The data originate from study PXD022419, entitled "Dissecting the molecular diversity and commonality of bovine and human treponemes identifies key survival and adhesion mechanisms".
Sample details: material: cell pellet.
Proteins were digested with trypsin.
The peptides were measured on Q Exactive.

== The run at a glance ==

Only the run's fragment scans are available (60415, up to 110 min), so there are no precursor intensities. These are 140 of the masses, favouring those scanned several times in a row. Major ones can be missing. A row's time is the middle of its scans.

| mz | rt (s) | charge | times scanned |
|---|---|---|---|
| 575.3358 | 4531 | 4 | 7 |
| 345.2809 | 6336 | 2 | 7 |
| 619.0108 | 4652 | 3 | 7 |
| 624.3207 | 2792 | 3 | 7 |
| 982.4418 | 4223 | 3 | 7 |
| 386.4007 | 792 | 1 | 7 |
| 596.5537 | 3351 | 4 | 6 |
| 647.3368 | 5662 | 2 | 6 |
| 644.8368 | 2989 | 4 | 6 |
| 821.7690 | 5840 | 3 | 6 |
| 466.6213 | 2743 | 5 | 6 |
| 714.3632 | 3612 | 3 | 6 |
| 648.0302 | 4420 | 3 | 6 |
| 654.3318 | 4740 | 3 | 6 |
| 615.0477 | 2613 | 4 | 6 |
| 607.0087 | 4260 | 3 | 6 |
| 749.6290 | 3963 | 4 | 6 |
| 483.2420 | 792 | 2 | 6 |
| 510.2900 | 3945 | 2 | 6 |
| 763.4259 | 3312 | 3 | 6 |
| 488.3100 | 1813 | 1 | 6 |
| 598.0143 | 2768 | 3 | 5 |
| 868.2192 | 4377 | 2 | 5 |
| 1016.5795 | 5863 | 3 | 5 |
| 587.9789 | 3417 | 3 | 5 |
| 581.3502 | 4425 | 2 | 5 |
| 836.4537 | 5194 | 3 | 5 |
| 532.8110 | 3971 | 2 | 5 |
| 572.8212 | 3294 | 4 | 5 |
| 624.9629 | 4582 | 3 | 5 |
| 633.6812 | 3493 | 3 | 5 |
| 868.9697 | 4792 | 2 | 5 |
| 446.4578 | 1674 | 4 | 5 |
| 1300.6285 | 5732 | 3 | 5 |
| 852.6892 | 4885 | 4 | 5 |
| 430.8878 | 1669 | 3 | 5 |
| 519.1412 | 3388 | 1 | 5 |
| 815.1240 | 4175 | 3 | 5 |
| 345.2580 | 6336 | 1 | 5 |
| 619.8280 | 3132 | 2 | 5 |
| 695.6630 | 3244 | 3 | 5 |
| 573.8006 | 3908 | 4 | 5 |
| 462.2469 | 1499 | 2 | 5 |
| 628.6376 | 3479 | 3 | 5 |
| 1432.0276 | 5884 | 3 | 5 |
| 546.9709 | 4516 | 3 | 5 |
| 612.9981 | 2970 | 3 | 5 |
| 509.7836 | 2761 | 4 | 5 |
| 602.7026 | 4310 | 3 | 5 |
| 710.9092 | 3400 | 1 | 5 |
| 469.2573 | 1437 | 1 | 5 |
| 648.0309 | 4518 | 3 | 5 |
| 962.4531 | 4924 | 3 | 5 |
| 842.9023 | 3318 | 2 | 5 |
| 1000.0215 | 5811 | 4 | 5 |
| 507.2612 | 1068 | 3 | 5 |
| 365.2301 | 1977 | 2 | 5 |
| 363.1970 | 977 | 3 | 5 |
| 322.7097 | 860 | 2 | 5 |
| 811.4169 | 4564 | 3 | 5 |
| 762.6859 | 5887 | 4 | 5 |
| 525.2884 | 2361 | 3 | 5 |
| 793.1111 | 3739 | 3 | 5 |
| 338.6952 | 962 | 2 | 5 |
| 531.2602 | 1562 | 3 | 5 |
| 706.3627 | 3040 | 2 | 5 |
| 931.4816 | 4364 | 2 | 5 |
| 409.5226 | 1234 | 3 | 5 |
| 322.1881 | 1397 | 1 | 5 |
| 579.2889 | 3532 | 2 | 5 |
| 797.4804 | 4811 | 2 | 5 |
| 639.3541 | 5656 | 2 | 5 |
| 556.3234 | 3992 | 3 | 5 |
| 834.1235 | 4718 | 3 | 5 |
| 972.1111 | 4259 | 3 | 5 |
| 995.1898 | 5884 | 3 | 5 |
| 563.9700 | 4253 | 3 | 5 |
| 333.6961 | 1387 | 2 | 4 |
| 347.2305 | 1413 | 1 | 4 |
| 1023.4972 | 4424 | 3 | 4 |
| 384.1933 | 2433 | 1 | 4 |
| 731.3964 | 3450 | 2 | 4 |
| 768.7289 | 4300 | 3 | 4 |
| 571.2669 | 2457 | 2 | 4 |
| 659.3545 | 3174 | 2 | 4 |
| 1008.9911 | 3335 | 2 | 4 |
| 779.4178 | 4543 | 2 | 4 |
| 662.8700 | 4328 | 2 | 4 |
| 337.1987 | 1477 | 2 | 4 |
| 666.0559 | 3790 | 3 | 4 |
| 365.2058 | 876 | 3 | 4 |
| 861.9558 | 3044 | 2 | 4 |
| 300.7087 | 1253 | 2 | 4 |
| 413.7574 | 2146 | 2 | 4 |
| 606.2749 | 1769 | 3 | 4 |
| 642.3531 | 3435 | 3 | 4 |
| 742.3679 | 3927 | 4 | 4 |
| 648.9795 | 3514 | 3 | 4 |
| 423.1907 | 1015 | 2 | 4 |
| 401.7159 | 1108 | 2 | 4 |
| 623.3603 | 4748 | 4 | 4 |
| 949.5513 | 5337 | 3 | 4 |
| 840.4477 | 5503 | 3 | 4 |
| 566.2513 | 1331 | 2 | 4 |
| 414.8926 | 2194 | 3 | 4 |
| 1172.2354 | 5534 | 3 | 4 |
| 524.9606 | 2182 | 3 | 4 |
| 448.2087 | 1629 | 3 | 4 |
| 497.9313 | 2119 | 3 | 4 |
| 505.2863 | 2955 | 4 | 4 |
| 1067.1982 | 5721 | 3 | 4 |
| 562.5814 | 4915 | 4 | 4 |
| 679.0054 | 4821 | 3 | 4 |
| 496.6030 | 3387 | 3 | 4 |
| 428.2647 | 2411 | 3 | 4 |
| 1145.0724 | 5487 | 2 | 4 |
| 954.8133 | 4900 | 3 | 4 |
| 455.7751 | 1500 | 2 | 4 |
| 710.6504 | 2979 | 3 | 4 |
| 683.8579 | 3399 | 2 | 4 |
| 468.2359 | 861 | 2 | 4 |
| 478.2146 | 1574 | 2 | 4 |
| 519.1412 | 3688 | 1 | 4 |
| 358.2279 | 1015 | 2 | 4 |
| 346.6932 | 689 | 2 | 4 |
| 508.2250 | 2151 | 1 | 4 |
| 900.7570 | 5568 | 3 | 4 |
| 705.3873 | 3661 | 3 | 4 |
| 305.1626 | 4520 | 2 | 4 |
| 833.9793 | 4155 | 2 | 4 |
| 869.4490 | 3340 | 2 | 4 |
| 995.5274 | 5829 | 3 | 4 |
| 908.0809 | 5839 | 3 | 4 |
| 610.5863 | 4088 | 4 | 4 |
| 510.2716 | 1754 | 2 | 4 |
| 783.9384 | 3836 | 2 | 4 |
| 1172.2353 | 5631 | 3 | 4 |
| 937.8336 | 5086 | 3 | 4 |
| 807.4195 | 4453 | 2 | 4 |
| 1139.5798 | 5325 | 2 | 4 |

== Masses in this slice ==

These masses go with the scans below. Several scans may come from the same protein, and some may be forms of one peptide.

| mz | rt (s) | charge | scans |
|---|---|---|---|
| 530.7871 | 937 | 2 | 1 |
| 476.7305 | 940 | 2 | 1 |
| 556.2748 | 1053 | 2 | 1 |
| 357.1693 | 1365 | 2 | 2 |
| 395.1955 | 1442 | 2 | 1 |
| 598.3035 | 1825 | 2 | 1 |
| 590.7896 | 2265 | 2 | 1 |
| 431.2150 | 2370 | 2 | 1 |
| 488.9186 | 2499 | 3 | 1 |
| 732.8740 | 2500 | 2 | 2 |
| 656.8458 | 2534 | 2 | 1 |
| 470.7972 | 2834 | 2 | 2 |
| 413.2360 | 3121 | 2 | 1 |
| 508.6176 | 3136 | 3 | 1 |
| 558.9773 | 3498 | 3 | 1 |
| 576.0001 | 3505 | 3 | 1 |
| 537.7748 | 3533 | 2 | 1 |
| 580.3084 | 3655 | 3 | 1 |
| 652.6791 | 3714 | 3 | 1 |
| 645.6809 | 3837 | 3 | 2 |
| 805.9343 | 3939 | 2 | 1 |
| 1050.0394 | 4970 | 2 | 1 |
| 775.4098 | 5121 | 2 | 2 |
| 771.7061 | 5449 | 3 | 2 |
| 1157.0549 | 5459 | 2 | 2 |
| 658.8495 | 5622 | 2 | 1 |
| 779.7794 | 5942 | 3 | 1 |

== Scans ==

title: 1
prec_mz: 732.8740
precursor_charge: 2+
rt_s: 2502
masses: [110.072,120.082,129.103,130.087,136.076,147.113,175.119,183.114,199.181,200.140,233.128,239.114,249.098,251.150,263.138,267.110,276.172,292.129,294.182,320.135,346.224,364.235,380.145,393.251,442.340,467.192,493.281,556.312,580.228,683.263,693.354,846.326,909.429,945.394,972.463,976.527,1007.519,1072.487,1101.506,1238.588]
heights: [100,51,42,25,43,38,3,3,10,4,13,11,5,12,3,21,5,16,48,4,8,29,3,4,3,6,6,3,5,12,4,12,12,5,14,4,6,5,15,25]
Best hit: ILHEAETDYVFK, probability 0.99
From: ABC transporter, solute-binding protein (FUT82_03370, A0A0B7GUR3, Treponema phagedenis)
Explained peaks: 147.11 = y1 +K, 294.18 = y2 +F, 393.25 = y3 +V, 556.31 = y4 +Y, 972.46 = y8, 1101.51 = y9 +E, 1238.59 = y10 +H, 364.24 = b3 +ILH, 493.28 = b4 +E, 693.35 = b6 +AE, 909.43 = b8 +TD, 1072.49 = b9 +Y, 129.10 = y1-H2O, 130.09 = y1-NH3, 276.17 = y2-H2O, 346.22 = b3-H2O, 199.18 = a2, 239.11 = int. HE-CO, 249.10 = int. HE-H2O, 251.15 = int. LH, 263.14 = int. YV, 267.11 = int. HE, 380.15 = int. TDY, 467.19 = int. HEAE, 110.07 = Imm-H, 120.08 = Imm-F, 136.08 = Imm-Y

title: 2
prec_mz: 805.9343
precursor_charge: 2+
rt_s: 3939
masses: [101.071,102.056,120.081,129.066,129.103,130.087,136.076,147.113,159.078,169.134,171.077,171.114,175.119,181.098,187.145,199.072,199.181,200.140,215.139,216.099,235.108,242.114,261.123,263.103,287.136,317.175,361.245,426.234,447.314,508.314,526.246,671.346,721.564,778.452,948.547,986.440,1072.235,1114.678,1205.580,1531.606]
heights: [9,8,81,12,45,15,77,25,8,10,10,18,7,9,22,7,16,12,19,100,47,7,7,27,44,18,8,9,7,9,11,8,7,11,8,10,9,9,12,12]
Best hit: TNAAGTFGIGNVFTLK, probability 0.90
From: DUF2715 domain-containing protein (FUT82_15800, A0AAE6IW52, Treponema phagedenis)
Explained peaks: 147.11 = y1 +K, 361.25 = y3 +TL, 508.31 = y4 +F, 778.45 = y7 +GNV, 948.55 = y9 +GI, 216.10 = b2 +TN, 287.14 = b3 +A, 129.10 = y1-H2O, 130.09 = y1-NH3, 199.07 = b2-NH3, 120.08 = Imm-F

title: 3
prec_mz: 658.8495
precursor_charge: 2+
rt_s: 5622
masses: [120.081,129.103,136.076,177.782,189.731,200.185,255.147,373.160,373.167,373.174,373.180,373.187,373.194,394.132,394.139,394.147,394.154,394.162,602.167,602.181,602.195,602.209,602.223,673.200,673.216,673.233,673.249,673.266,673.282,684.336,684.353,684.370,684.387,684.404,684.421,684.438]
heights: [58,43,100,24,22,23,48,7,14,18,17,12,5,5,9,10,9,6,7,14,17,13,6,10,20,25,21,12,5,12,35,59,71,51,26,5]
Best hit: unknown

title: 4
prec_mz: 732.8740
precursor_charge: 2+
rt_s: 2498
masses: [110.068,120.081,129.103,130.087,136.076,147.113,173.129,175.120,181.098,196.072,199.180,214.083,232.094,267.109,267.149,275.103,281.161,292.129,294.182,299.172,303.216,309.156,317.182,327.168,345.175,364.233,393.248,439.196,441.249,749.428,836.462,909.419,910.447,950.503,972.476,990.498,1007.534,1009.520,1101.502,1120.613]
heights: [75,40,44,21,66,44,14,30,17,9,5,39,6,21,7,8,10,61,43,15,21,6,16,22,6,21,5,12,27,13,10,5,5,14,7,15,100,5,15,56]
Same precursor as scan 1 and at about the same time. Recurring here: that scan's b3, b8, y1, y2, y3, y8 and y9.
Best hit: ILHEAETDYVFK, probability 0.99
From: ABC transporter, solute-binding protein (FUT82_03370, A0A0B7GUR3, Treponema phagedenis)
Explained peaks: 147.11 = y1 +K, 294.18 = y2 +F, 393.25 = y3 +V, 972.48 = y8, 1101.50 = y9 +E, 364.23 = b3 +ILH, 909.42 = b8, 129.10 = y1-H2O, 130.09 = y1-NH3, 199.18 = a2, 110.07 = Imm-H, 120.08 = Imm-F, 136.08 = Imm-Y
Probable co-eluting peptide: GSSIIGNSGFLEKR/2 at m/z 732.90, with 175.12 = y1, 232.09 = b3, 345.18 = b4, 749.43 = y6, 836.46 = y7, 950.50 = y8, 1120.61 = y10

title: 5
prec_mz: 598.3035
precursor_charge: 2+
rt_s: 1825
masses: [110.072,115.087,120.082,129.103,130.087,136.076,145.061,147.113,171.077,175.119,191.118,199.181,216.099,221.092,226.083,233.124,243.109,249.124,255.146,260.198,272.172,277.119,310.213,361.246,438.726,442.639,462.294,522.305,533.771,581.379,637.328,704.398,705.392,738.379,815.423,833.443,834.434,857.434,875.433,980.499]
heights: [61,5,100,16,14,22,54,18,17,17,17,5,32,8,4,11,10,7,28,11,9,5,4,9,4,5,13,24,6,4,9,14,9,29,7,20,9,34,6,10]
Best hit: SGAFENQTTLK, probability 0.99
From: Leucine-rich repeat protein (FUT82_11565, A0AAE6IUH5, Treponema phagedenis)
Explained peaks: 147.11 = y1 +K, 260.20 = y2 +L, 361.25 = y3 +T, 462.29 = y4 +T, 704.40 = y6 +NQ, 833.44 = y7 +E, 145.06 = b2 +SG, 216.10 = b3 +A, 129.10 = y1-H2O, 130.09 = y1-NH3, 815.42 = y7-H2O, 243.11 = int. NQ, 249.12 = int. FE-CO, 277.12 = int. FE, 120.08 = Imm-F

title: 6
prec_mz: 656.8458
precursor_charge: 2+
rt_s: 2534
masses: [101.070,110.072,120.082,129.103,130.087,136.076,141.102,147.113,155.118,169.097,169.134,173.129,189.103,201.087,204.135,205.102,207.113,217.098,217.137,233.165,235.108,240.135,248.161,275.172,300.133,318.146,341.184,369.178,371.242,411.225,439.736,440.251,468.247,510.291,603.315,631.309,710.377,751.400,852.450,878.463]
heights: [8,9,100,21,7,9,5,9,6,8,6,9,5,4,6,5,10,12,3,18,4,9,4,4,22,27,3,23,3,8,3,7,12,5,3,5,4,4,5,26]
Best hit: FSTVPAAEVYTK, probability 0.99
From: Leucine-rich repeat protein (FUT82_11565, A0AAE6IUH5, Treponema phagedenis)
Explained peaks: 147.11 = y1 +K, 248.16 = y2 +T, 411.23 = y3 +Y, 510.29 = y4 +V, 710.38 = y6 +AE, 878.46 = y8 +PA, 439.74 = y8++, 235.11 = b2 +FS, 603.32 = b6, 129.10 = y1-H2O, 130.09 = y1-NH3, 217.10 = b2-H2O, 318.15 = b3-H2O, 207.11 = a2, 141.10 = int. PA-CO, 169.10 = int. PA, 201.09 = int. AE, 240.14 = int. PAA, 369.18 = int. PAAE, 468.25 = int. PAAEV, 631.31 = int. PAAEVY, 120.08 = Imm-F, 136.08 = Imm-Y

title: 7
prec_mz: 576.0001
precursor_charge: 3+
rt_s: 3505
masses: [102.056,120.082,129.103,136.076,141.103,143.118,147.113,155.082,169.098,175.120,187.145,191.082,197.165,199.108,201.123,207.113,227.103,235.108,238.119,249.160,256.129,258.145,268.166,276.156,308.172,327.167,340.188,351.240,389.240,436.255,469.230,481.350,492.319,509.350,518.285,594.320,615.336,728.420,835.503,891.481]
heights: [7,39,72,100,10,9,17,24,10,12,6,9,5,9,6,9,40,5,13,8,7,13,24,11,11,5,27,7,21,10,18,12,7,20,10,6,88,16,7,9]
Best hit: KIPGLPASAYLPELEK, probability 0.99
From: ABC transporter, solute-binding protein (FUT82_03370, A0A0B7GUR3, Treponema phagedenis)
Explained peaks: 147.11 = y1 +K, 276.16 = y2 +E, 389.24 = y3 +L, 518.29 = y4 +E, 615.34 = y5 +P, 308.17 = y5++, 728.42 = y6 +L, 891.48 = y7 +Y, 509.35 = b5, 835.50 = b9, 129.10 = y1-H2O, 258.15 = y2-H2O, 492.32 = b5-NH3, 481.35 = a5, 141.10 = int. PA-CO, 155.08 = int. PG, 169.10 = int. PA, 199.11 = int. PE-CO, 207.11 = int. AY-CO, 227.10 = int. PE, 235.11 = int. AY, 238.12 = int. PAS-H2O, 256.13 = int. PAS, 268.17 = int. IPG, 327.17 = int. PASA, 340.19 = int. LPE, 436.26 = int. PGLPA, 469.23 = int. PELE, 102.06 = Imm-E, 136.08 = Imm-Y

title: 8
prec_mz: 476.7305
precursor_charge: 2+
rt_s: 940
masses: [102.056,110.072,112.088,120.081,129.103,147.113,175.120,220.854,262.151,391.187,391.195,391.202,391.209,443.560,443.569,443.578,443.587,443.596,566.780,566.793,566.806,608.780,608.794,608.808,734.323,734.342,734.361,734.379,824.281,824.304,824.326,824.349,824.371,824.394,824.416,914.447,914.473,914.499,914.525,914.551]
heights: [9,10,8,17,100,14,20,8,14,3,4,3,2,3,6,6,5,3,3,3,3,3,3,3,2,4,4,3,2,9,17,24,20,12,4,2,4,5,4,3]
Best hit: KGGFGDESR, probability 0.98
From: DUF2715 domain-containing protein (FUT82_15800, A0AAE6IW52, Treponema phagedenis)
Explained peaks: 175.12 = y1 +R, 262.15 = y2 +S, 391.20 = y3 +E, 824.35 = y8, 102.06 = Imm-E, 112.09 = Imm-R-NH3, 120.08 = Imm-F

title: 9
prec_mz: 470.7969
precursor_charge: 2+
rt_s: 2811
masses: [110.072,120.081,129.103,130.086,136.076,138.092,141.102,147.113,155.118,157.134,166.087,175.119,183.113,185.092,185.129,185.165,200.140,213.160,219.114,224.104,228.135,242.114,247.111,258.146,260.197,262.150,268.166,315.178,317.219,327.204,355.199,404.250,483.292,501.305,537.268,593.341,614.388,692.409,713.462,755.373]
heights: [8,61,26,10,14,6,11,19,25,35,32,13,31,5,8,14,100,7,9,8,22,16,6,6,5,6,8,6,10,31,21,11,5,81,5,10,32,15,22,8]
Best hit: NLVLPSGLK, probability 0.99
From: Leucine-rich repeat protein (FUT82_11565, A0AAE6IUH5, Treponema phagedenis)
Explained peaks: 147.11 = y1 +K, 260.20 = y2 +L, 317.22 = y3 +G, 404.25 = y4 +S, 501.31 = y5 +P, 614.39 = y6 +L, 713.46 = y7 +V, 228.14 = b2 +NL, 327.20 = b3 +V, 129.10 = y1-H2O, 130.09 = y1-NH3, 483.29 = y5-H2O, 200.14 = a2, 185.09 = int. PS, 185.17 = int. LV-CO, 213.16 = int. LV, 224.10 = int. PSG-H2O, 242.11 = int. PSG, 258.15 = int. SGL, 355.20 = int. LPSG

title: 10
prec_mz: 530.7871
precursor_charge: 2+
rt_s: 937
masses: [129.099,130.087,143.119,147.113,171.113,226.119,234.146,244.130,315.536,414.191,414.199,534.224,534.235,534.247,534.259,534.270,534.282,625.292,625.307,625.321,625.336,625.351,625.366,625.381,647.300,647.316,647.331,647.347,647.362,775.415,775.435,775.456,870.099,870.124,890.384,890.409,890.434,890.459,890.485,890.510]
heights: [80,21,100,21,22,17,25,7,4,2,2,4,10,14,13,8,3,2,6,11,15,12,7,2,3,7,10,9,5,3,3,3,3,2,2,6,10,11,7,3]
Best hit: AVDKLGNESK, probability 0.99
From: Leucine-rich repeat protein (FUT82_11565, A0AAE6IUH5, Treponema phagedenis)
Explained peaks: 147.11 = y1 +K, 234.15 = y2 +S, 534.25 = y5 +GNE, 647.33 = y6 +L, 775.44 = y7 +K, 890.46 = y8 +D, 171.11 = b2 +AV, 130.09 = y1-NH3, 143.12 = a2, 244.13 = int. DK, 414.20 = int. LGNE

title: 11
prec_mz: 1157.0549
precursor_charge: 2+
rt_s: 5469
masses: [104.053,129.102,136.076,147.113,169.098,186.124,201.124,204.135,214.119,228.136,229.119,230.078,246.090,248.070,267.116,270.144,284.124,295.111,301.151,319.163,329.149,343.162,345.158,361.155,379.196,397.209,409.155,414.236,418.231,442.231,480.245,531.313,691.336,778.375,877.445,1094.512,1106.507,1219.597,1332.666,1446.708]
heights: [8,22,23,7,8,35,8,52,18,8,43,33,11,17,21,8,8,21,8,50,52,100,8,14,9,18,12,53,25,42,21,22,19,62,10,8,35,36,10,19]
Best hit: LDNVMYMNIINDVSCLVDNK, probability 0.99
From: Transposase (putative) YhgA-like domain-containing protein (HMPREF9195_00095, A0AA87NSU3, Treponema medium)
Explained peaks: 147.11 = y1 +K, 691.34 = y6, 778.38 = y7 +S, 877.45 = y8 +V, 1106.51 = y10 +ND, 1219.60 = y11 +I, 1332.67 = y12 +I, 1446.71 = y13 +N, 229.12 = b2 +LD, 343.16 = b3 +N, 442.23 = b4 +V, 1094.51 = b9, 129.10 = y1-H2O, 201.12 = a2, 414.24 = a4, 186.12 = int. NV-CO, 214.12 = int. NV, 228.14 = int. NI, 230.08 = int. DN, 246.09 = int. MN, 267.12 = int. MY-CO, 295.11 = int. MY, 345.16 = int. NVM, 409.16 = int. YMN, 104.05 = Imm-M, 136.08 = Imm-Y

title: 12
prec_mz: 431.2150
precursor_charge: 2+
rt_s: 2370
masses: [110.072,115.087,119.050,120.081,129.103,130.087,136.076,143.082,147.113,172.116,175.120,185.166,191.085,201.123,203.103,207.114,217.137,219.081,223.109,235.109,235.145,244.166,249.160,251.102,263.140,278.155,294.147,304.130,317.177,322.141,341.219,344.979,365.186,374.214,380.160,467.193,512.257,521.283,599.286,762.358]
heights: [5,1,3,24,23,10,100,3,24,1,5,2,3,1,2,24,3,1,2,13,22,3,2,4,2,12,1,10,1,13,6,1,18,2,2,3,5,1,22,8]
Best hit: VYSFSMK, probability 0.99
From: Leucine-rich repeat protein (FUT82_11565, A0AAE6IUH5, Treponema phagedenis)
Explained peaks: 147.11 = y1 +K, 278.16 = y2 +M, 365.19 = y3 +S, 512.26 = y4 +F, 599.29 = y5 +S, 762.36 = y6 +Y, 263.14 = b2 +VY, 129.10 = y1-H2O, 130.09 = y1-NH3, 235.15 = a2, 191.09 = int. SM-CO, 207.11 = int. SF-CO, 219.08 = int. SM, 223.11 = int. YS-CO, 235.11 = int. SF, 251.10 = int. YS, 304.13 = int. SFS-H2O, 322.14 = int. SFS, 120.08 = Imm-F, 136.08 = Imm-Y

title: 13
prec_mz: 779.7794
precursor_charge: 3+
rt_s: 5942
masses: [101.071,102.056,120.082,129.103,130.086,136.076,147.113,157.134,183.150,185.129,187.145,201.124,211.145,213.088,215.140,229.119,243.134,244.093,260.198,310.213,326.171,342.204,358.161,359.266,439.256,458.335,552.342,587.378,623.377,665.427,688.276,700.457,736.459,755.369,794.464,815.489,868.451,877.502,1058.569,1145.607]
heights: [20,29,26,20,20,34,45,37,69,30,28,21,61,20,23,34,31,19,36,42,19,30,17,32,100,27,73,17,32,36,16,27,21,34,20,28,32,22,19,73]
Best hit: IAPIVEILETLSDQDLEVVLK, probability 0.99
From: Uncharacterized protein (TPHV1_10148, A0A0B7GU34, Treponema phagedenis)
Explained peaks: 147.11 = y1 +K, 260.20 = y2 +L, 359.27 = y3 +V, 458.34 = y4 +V, 587.38 = y5 +E, 700.46 = y6 +L, 815.49 = y7 +D, 1058.57 = y9 +DQ, 1145.61 = y10 +S, 185.13 = b2 +IA, 623.38 = b6, 736.46 = b7 +I, 129.10 = y1-H2O, 130.09 = y1-NH3, 157.13 = a2, 310.21 = int. PIV, 342.20 = int. IVE, 358.16 = int. DLE, 439.26 = int. PIVE, 552.34 = int. PIVEI, 665.43 = int. PIVEIL, 101.07 = Imm-Q, 102.06 = Imm-E

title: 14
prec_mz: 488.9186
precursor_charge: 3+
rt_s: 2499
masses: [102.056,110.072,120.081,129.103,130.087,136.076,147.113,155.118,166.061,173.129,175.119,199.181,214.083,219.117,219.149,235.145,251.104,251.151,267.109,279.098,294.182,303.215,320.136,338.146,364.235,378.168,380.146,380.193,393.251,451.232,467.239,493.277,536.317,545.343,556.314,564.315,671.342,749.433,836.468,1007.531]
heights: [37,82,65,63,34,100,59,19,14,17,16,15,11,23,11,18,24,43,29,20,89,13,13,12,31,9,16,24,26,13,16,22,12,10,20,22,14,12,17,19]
The same neutral mass as scan 1, at another charge and at about the same time. The peaks in common include that scan's b3, b4, y1, y2, y3 and y4.
Best hit: ILHEAETDYVFK, probability 0.98
From: ABC transporter, solute-binding protein (FUT82_03370, A0A0B7GUR3, Treponema phagedenis)
Explained peaks: 147.11 = y1 +K, 294.18 = y2 +F, 393.25 = y3 +V, 556.31 = y4 +Y, 671.34 = y5 +D, 364.24 = b3 +ILH, 493.28 = b4 +E, 564.32 = b5 +A, 129.10 = y1-H2O, 130.09 = y1-NH3, 199.18 = a2, 536.32 = a5, 251.10 = int. DY-CO, 251.15 = int. LH, 267.11 = int. HE, 279.10 = int. DY, 320.14 = int. HEA-H2O, 338.15 = int. HEA, 378.17 = int. DYV, 380.15 = int. TDY, 380.19 = int. LHE, 451.23 = int. LHEA, 102.06 = Imm-E, 110.07 = Imm-H, 120.08 = Imm-F, 136.08 = Imm-Y

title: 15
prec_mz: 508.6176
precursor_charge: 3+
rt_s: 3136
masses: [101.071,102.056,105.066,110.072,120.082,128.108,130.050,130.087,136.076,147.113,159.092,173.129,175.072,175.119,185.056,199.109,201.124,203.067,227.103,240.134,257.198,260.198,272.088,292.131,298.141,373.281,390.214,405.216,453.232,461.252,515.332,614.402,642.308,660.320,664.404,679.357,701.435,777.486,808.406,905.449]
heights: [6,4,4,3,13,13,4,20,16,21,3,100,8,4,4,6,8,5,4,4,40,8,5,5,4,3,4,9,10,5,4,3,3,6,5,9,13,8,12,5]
Best hit: SIDSSEKLYQLLK, probability 0.99
From: ABC transporter, solute-binding protein (FUT82_03370, A0A0B7GUR3, Treponema phagedenis)
Explained peaks: 147.11 = y1 +K, 260.20 = y2 +L, 373.28 = y3 +L, 664.40 = y5 +YQ, 777.49 = y6 +L, 201.12 = b2 +SI, 130.09 = y1-NH3, 298.14 = b3-H2O, 173.13 = a2, 175.07 = int. SS, 185.06 = int. DS-H2O, 203.07 = int. DS, 292.13 = int. YQ, 405.22 = int. LYQ, 101.07 = Imm-Q, 102.06 = Imm-E, 136.08 = Imm-Y

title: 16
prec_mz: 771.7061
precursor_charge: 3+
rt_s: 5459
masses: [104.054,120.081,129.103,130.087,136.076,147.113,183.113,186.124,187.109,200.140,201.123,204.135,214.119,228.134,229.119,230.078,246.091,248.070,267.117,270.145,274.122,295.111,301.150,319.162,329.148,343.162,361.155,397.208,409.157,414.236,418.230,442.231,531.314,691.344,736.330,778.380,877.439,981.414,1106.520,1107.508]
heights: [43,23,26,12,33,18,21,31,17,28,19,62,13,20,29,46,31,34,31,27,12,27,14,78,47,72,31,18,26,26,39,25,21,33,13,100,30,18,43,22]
Same neutral mass as scan 11, at another charge and at about the same time. Shared peaks include scan 11's b2, b3, b4, y1, y6, y7, y8 and y10.
Best hit: LDNVMYMNIINDVSCLVDNK, probability 0.99
From: Transposase (putative) YhgA-like domain-containing protein (HMPREF9195_00095, A0AA87NSU3, Treponema medium)
Explained peaks: 147.11 = y1 +K, 691.34 = y6, 778.38 = y7 +S, 877.44 = y8 +V, 1106.52 = y10 +ND, 229.12 = b2 +LD, 343.16 = b3 +N, 442.23 = b4 +V, 736.33 = b6 +MY, 981.41 = b8 +MN, 129.10 = y1-H2O, 130.09 = y1-NH3, 201.12 = a2, 414.24 = a4, 329.15 = int. DNV, 409.16 = int. YMN, 104.05 = Imm-M, 136.08 = Imm-Y

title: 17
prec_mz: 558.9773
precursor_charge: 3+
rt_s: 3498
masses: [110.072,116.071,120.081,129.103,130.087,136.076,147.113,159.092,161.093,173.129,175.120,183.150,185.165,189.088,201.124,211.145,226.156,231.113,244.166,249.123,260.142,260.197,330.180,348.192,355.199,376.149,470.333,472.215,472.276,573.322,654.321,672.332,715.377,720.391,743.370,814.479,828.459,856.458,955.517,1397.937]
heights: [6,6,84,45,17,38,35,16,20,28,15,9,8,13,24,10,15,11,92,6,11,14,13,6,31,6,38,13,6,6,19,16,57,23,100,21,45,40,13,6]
Best hit: ARDELSAIVFTVEPK, probability 0.99
From: Leucine-rich repeat protein (FUT82_11565, A0AAE6IUH5, Treponema phagedenis)
Explained peaks: 147.11 = y1 +K, 244.17 = y2 +P, 472.28 = y4 +VE, 573.32 = y5 +T, 720.39 = y6 +F, 472.22 = b4, 672.33 = b6 +LS, 743.37 = b7 +A, 856.46 = b8 +I, 955.52 = b9 +V, 129.10 = y1-H2O, 130.09 = y1-NH3, 226.16 = y2-H2O, 355.20 = y3-H2O, 715.38 = y13-H2O++, 654.32 = b6-H2O, 828.46 = a8, 173.13 = int. LS-CO, 201.12 = int. LS, 231.11 = int. FT-H2O, 249.12 = int. FT, 330.18 = int. VFT-H2O, 348.19 = int. VFT, 120.08 = Imm-F

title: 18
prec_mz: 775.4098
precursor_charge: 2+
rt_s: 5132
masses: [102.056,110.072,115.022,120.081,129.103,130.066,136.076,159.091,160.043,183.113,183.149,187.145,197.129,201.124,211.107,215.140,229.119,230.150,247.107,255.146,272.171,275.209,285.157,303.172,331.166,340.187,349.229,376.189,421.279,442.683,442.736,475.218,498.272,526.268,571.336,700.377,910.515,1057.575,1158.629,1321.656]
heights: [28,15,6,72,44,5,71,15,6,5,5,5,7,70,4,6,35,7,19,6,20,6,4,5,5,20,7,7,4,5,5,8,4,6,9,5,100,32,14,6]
Best hit: DIYTFPLEWLPR, probability 0.99
From: Maltose/maltodextrin transport system permease protein MalG (FUT82_05770, A0AAE6M6I2, Treponema phagedenis)
Explained peaks: 272.17 = y2 +PR, 571.34 = y4 +WL, 700.38 = y5 +E, 910.52 = y7 +PL, 1057.58 = y8 +F, 1158.63 = y9 +T, 229.12 = b2 +DI, 255.15 = y2-NH3, 211.11 = b2-H2O, 475.22 = b4-H2O, 201.12 = a2, 340.19 = int. PLE, 526.27 = int. PLEW, 102.06 = Imm-E, 120.08 = Imm-F, 136.08 = Imm-Y, 159.09 = Imm-W

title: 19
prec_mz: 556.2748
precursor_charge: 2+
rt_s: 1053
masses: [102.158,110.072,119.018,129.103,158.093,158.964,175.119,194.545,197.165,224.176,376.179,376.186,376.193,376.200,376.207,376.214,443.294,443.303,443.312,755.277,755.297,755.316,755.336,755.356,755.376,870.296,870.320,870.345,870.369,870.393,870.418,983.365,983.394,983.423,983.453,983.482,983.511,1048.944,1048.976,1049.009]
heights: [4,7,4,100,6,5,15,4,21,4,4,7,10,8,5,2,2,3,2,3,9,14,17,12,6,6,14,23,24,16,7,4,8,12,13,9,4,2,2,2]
Best hit: KIDTYDSNR, probability 0.99
From: Leucine-rich repeat protein (FUT82_11565, A0AAE6IUH5, Treponema phagedenis)
Explained peaks: 175.12 = y1 +R, 376.19 = y3 +SN, 755.34 = y6 +TYD, 870.37 = y7 +D, 983.45 = y8 +I, 158.09 = y1-NH3, 224.18 = b2-H2O

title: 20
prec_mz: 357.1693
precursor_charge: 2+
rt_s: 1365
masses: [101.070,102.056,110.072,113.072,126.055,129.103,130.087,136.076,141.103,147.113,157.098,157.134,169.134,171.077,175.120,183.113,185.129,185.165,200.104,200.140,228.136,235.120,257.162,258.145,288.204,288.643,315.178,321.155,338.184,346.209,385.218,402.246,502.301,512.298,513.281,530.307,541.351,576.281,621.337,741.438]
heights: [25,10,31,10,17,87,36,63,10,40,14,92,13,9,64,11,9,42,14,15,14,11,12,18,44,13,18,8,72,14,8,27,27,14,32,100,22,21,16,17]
Best hit: none found

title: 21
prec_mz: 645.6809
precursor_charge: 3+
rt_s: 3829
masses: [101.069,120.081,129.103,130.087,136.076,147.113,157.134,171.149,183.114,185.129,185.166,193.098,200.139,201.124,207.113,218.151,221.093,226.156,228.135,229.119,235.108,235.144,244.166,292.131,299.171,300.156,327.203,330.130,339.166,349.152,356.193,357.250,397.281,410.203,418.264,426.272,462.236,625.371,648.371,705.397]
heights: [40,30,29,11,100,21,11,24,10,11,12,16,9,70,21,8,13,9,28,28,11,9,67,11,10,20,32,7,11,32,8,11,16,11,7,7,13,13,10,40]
Best hit: VVQVQAYVDDIGYQLPK, probability 0.99
From: ABC transporter, solute-binding protein (FUT82_03370, A0A0B7GUR3, Treponema phagedenis)
Explained peaks: 147.11 = y1 +K, 244.17 = y2 +P, 357.25 = y3 +L, 648.37 = y5 +YQ, 705.40 = y6 +G, 327.20 = b3 +VVQ, 426.27 = b4 +V, 625.37 = b6 +QA, 129.10 = y1-H2O, 130.09 = y1-NH3, 226.16 = y2-H2O, 171.15 = a2, 299.17 = int. VQA, 330.13 = int. VDD, 349.15 = int. GYQ, 356.19 = int. QVQ, 462.24 = int. VQAY, 136.08 = Imm-Y

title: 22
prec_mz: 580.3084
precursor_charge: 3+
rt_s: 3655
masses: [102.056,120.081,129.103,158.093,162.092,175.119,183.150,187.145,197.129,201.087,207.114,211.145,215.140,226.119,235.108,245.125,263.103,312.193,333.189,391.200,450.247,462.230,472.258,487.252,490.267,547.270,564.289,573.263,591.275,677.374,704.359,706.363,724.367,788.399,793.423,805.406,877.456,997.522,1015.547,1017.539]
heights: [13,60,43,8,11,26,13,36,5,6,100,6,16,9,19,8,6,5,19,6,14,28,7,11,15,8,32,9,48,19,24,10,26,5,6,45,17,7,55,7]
Best hit: SFFDKVPITLEEASR, probability 0.99
From: Maltose/maltodextrin transport system permease protein MalG (FUT82_05770, A0AAE6M6I2, Treponema phagedenis)
Explained peaks: 175.12 = y1 +R, 333.19 = y3 +AS, 462.23 = y4 +E, 591.28 = y5 +E, 704.36 = y6 +L, 805.41 = y7 +T, 1015.55 = y9 +PI, 235.11 = b2 +SF, 724.37 = b6, 158.09 = y1-NH3, 245.13 = y2-NH3, 573.26 = y5-H2O, 706.36 = b6-H2O, 1017.54 = b9-H2O, 207.11 = a2, 183.15 = int. PI-CO, 187.15 = int. IT-CO, 197.13 = int. VP, 201.09 = int. EA, 211.15 = int. PI, 215.14 = int. IT, 263.10 = int. FD, 312.19 = int. PIT, 391.20 = int. FDK, 490.27 = int. FDKV, 102.06 = Imm-E, 120.08 = Imm-F

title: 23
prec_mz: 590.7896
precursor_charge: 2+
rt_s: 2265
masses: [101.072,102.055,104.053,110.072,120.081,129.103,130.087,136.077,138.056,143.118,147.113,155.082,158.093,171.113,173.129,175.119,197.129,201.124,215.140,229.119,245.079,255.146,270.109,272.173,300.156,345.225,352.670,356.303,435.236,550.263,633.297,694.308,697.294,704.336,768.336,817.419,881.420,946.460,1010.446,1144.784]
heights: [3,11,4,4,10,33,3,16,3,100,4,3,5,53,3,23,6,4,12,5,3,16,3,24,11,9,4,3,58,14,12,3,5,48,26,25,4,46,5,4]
Best hit: AVELAM[Oxidation]DYPR, probability 0.99
From: ABC transporter, solute-binding protein (FUT82_03370, A0A0B7GUR3, Treponema phagedenis)
Explained peaks: 175.12 = y1 +R, 272.17 = y2 +P, 435.24 = y3 +Y, 550.26 = y4 +D, 697.29 = y5 +M[Oxidation], 768.34 = y6 +A, 881.42 = y7 +L, 171.11 = b2 +AV, 300.16 = b3 +E, 158.09 = y1-NH3, 255.15 = y2-NH3, 633.30 = y5-CH4SO, 704.34 = y6-CH4SO, 817.42 = y7-CH4SO, 946.46 = y8-CH4SO, 143.12 = a2, 201.12 = int. VE-CO, 229.12 = int. VE, 102.06 = Imm-E, 104.05 = Imm-M, 136.08 = Imm-Y

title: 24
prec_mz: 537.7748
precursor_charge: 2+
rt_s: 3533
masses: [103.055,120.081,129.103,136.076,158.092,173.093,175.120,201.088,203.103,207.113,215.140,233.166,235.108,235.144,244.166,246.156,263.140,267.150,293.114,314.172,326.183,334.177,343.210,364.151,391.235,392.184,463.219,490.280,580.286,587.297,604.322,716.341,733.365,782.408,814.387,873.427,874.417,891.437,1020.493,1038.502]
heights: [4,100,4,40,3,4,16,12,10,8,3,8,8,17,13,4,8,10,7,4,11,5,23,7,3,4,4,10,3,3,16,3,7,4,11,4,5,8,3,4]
Best hit: LFSFSNFGR, probability 0.90
From: Maltose/maltodextrin transport system permease protein MalG (FUT82_05770, A0AAE6M6I2, Treponema phagedenis)
Explained peaks: 175.12 = y1 +R, 580.29 = y5, 814.39 = y7 +SF, 158.09 = y1-NH3, 233.17 = a2, 120.08 = Imm-F
Probable co-eluting peptide: VYAEIFGTENFPAR/3 at m/z 538.61, with 246.16 = y2, 263.14 = b2, 334.18 = b3, 343.21 = y3, 463.22 = b4, 490.28 = y4, 604.32 = y5, 733.37 = y6, 891.44 = y8, 1038.50 = y9

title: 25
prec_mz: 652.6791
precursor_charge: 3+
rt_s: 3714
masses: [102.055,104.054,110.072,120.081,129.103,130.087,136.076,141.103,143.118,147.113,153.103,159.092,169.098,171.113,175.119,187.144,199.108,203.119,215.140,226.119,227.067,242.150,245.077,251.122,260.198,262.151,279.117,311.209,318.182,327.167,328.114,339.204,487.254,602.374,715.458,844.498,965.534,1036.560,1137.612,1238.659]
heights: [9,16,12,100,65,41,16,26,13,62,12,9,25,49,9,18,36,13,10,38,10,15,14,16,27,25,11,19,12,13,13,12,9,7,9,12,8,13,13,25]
Best hit: TPAGIFMTTADKDSFLLK, probability 0.99
From: Leucine-rich repeat protein (FUT82_11565, A0AAE6IUH5, Treponema phagedenis)
Explained peaks: 147.11 = y1 +K, 260.20 = y2 +L, 187.14 = y3++ +L, 965.53 = y8, 1137.61 = y10 +TA, 1238.66 = y11 +T, 199.11 = b2 +TP, 327.17 = b4 +AG, 129.10 = y1-H2O, 130.09 = y1-NH3, 171.11 = a2, 242.15 = a3, 141.10 = int. PA-CO, 169.10 = int. PA, 226.12 = int. PAG, 251.12 = int. FM-CO, 279.12 = int. FM, 318.18 = int. GIF, 339.20 = int. PAGI, 104.05 = Imm-M, 120.08 = Imm-F

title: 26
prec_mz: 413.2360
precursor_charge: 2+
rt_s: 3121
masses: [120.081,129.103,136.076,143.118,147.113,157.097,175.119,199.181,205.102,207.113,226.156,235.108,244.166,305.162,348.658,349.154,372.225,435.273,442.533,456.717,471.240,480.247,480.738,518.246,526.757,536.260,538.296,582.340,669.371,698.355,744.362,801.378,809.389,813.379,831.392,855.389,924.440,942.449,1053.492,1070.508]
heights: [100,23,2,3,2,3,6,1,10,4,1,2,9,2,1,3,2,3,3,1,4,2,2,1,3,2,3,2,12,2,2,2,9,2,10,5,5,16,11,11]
Best hit: GVSFIFR, probability 0.98
From: Cytochrome bd ubiquinol oxidase subunit 2 (cydB, A0A0B7GYB8, Treponema phagedenis)
Explained peaks: 175.12 = y1 +R, 435.27 = y3 +IF, 582.34 = y4 +F, 669.37 = y5 +S, 157.10 = b2 +GV, 305.16 = y2-NH3, 129.10 = a2, 207.11 = int. SF-CO, 235.11 = int. SF, 120.08 = Imm-F

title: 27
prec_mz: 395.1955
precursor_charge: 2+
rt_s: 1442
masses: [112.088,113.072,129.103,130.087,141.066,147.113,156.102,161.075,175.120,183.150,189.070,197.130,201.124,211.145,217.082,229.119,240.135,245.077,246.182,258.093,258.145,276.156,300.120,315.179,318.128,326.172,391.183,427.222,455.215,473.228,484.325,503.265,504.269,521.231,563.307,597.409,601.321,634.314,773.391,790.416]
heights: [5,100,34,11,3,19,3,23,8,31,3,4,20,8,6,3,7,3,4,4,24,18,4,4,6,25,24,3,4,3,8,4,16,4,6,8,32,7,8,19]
Best hit: GMPIDEK, probability 0.99
From: Cytochrome bd ubiquinol oxidase subunit 2 (cydB, A0A0B7GYB8, Treponema phagedenis)
Explained peaks: 147.11 = y1 +K, 276.16 = y2 +E, 391.18 = y3 +D, 504.27 = y4 +I, 601.32 = y5 +P, 189.07 = b2 +GM, 129.10 = y1-H2O, 130.09 = y1-NH3, 258.15 = y2-H2O, 161.08 = a2, 326.17 = int. PID, 455.22 = int. PIDE

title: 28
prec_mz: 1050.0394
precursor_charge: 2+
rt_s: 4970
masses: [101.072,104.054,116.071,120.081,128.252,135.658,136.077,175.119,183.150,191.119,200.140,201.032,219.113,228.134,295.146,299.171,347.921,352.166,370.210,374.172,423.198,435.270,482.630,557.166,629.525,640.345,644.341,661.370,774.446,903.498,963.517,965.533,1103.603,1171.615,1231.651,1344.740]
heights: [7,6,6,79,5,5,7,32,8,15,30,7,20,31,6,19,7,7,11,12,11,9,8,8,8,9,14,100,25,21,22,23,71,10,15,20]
Best hit: AFFGC[Carbamidomethyl]TALQSIEIPEFLR, probability 0.99
From: Leucine-rich repeat protein (FUT82_11565, A0AAE6IUH5, Treponema phagedenis)
Explained peaks: 175.12 = y1 +R, 435.27 = y3 +FL, 661.37 = y5 +PE, 774.45 = y6 +I, 903.50 = y7 +E, 1103.60 = y9 +SI, 1231.65 = y10 +Q, 1344.74 = y11 +L, 219.11 = b2 +AF, 423.20 = b4 +FG, 644.34 = y5-NH3, 191.12 = a2, 352.17 = int. FFG, 374.17 = int. PEF, 101.07 = Imm-Q, 120.08 = Imm-F

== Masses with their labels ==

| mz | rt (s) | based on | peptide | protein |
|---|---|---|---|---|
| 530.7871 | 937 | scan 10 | AVDKLGNESK | Leucine-rich repeat protein (A0AAE6IUH5) |
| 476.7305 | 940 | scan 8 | KGGFGDESR | DUF2715 domain-containing protein (A0AAE6IW52) |
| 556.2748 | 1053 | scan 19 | KIDTYDSNR | Leucine-rich repeat protein (A0AAE6IUH5) |
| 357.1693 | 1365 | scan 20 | no label | - |
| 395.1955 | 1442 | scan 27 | GMPIDEK | cydB |
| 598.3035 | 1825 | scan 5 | SGAFENQTTLK | Leucine-rich repeat protein (A0AAE6IUH5) |
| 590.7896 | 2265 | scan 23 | AVELAM[Oxidation]DYPR | ABC transporter, solute-binding protein (A0A0B7GUR3) |
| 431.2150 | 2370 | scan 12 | VYSFSMK | Leucine-rich repeat protein (A0AAE6IUH5) |
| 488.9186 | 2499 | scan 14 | ILHEAETDYVFK | ABC transporter, solute-binding protein (A0A0B7GUR3) |
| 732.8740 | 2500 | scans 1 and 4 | ILHEAETDYVFK | ABC transporter, solute-binding protein (A0A0B7GUR3) |
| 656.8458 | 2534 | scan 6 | FSTVPAAEVYTK | Leucine-rich repeat protein (A0AAE6IUH5) |
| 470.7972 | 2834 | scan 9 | NLVLPSGLK | Leucine-rich repeat protein (A0AAE6IUH5) |
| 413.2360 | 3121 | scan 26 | GVSFIFR | cydB |
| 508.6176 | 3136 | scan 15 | SIDSSEKLYQLLK | ABC transporter, solute-binding protein (A0A0B7GUR3) |
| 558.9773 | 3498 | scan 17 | ARDELSAIVFTVEPK | Leucine-rich repeat protein (A0AAE6IUH5) |
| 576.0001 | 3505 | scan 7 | KIPGLPASAYLPELEK | ABC transporter, solute-binding protein (A0A0B7GUR3) |
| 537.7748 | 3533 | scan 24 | LFSFSNFGR | Maltose/maltodextrin transport system permease protein MalG (A0AAE6M6I2) |
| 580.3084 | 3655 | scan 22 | SFFDKVPITLEEASR | Maltose/maltodextrin transport system permease protein MalG (A0AAE6M6I2) |
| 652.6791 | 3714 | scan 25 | TPAGIFMTTADKDSFLLK | Leucine-rich repeat protein (A0AAE6IUH5) |
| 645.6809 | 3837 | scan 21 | VVQVQAYVDDIGYQLPK | ABC transporter, solute-binding protein (A0A0B7GUR3) |
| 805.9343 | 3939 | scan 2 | TNAAGTFGIGNVFTLK | DUF2715 domain-containing protein (A0AAE6IW52) |
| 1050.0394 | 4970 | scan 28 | AFFGC[Carbamidomethyl]TALQSIEIPEFLR | Leucine-rich repeat protein (A0AAE6IUH5) |
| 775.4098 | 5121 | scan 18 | DIYTFPLEWLPR | Maltose/maltodextrin transport system permease protein MalG (A0AAE6M6I2) |
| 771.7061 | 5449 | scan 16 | LDNVMYMNIINDVSCLVDNK | Transposase (putative) YhgA-like domain-containing protein (A0AA87NSU3) |
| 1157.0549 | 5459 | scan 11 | LDNVMYMNIINDVSCLVDNK | Transposase (putative) YhgA-like domain-containing protein (A0AA87NSU3) |
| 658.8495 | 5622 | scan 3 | no label | - |
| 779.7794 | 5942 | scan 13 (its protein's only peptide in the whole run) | IAPIVEILETLSDQDLEVVLK | Uncharacterized protein (A0A0B7GU34) (rests on one peptide) |

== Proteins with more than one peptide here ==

- Scans 1, 4, 7, 14, 15, 21 and 23: 5 peptides of ABC transporter, solute-binding protein (FUT82_03370, A0A0B7GUR3, Treponema phagedenis). These scans cover residues 45-61, 213-225, 278-289, 476-485 and 489-504 of its 567 residues.
- Scans 2 and 8: 2 peptides of DUF2715 domain-containing protein (FUT82_15800, A0AAE6IW52, Treponema phagedenis). These scans cover residues 99-107 and 199-214 of its 221 residues.
- Scans 5, 6, 9, 10, 12, 17, 19, 25 and 28: 9 peptides of Leucine-rich repeat protein (FUT82_11565, A0AAE6IUH5, Treponema phagedenis). These scans cover residues 103-120, 201-215, 263-274, 425-441, 465-473, 781-791, 806-823 and 1073-1081 of its 1146 residues.
- Scans 18, 22 and 24: 3 peptides of Maltose/maltodextrin transport system permease protein MalG (FUT82_05770, A0AAE6M6I2, Treponema phagedenis). These scans cover residues 39-50, 60-68 and 160-174 of its 277 residues.
- Scans 26 and 27: 2 peptides of Cytochrome bd ubiquinol oxidase subunit 2 (cydB, A0A0B7GYB8, Treponema phagedenis). These scans cover residues 102-108 and 145-151 of its 336 residues.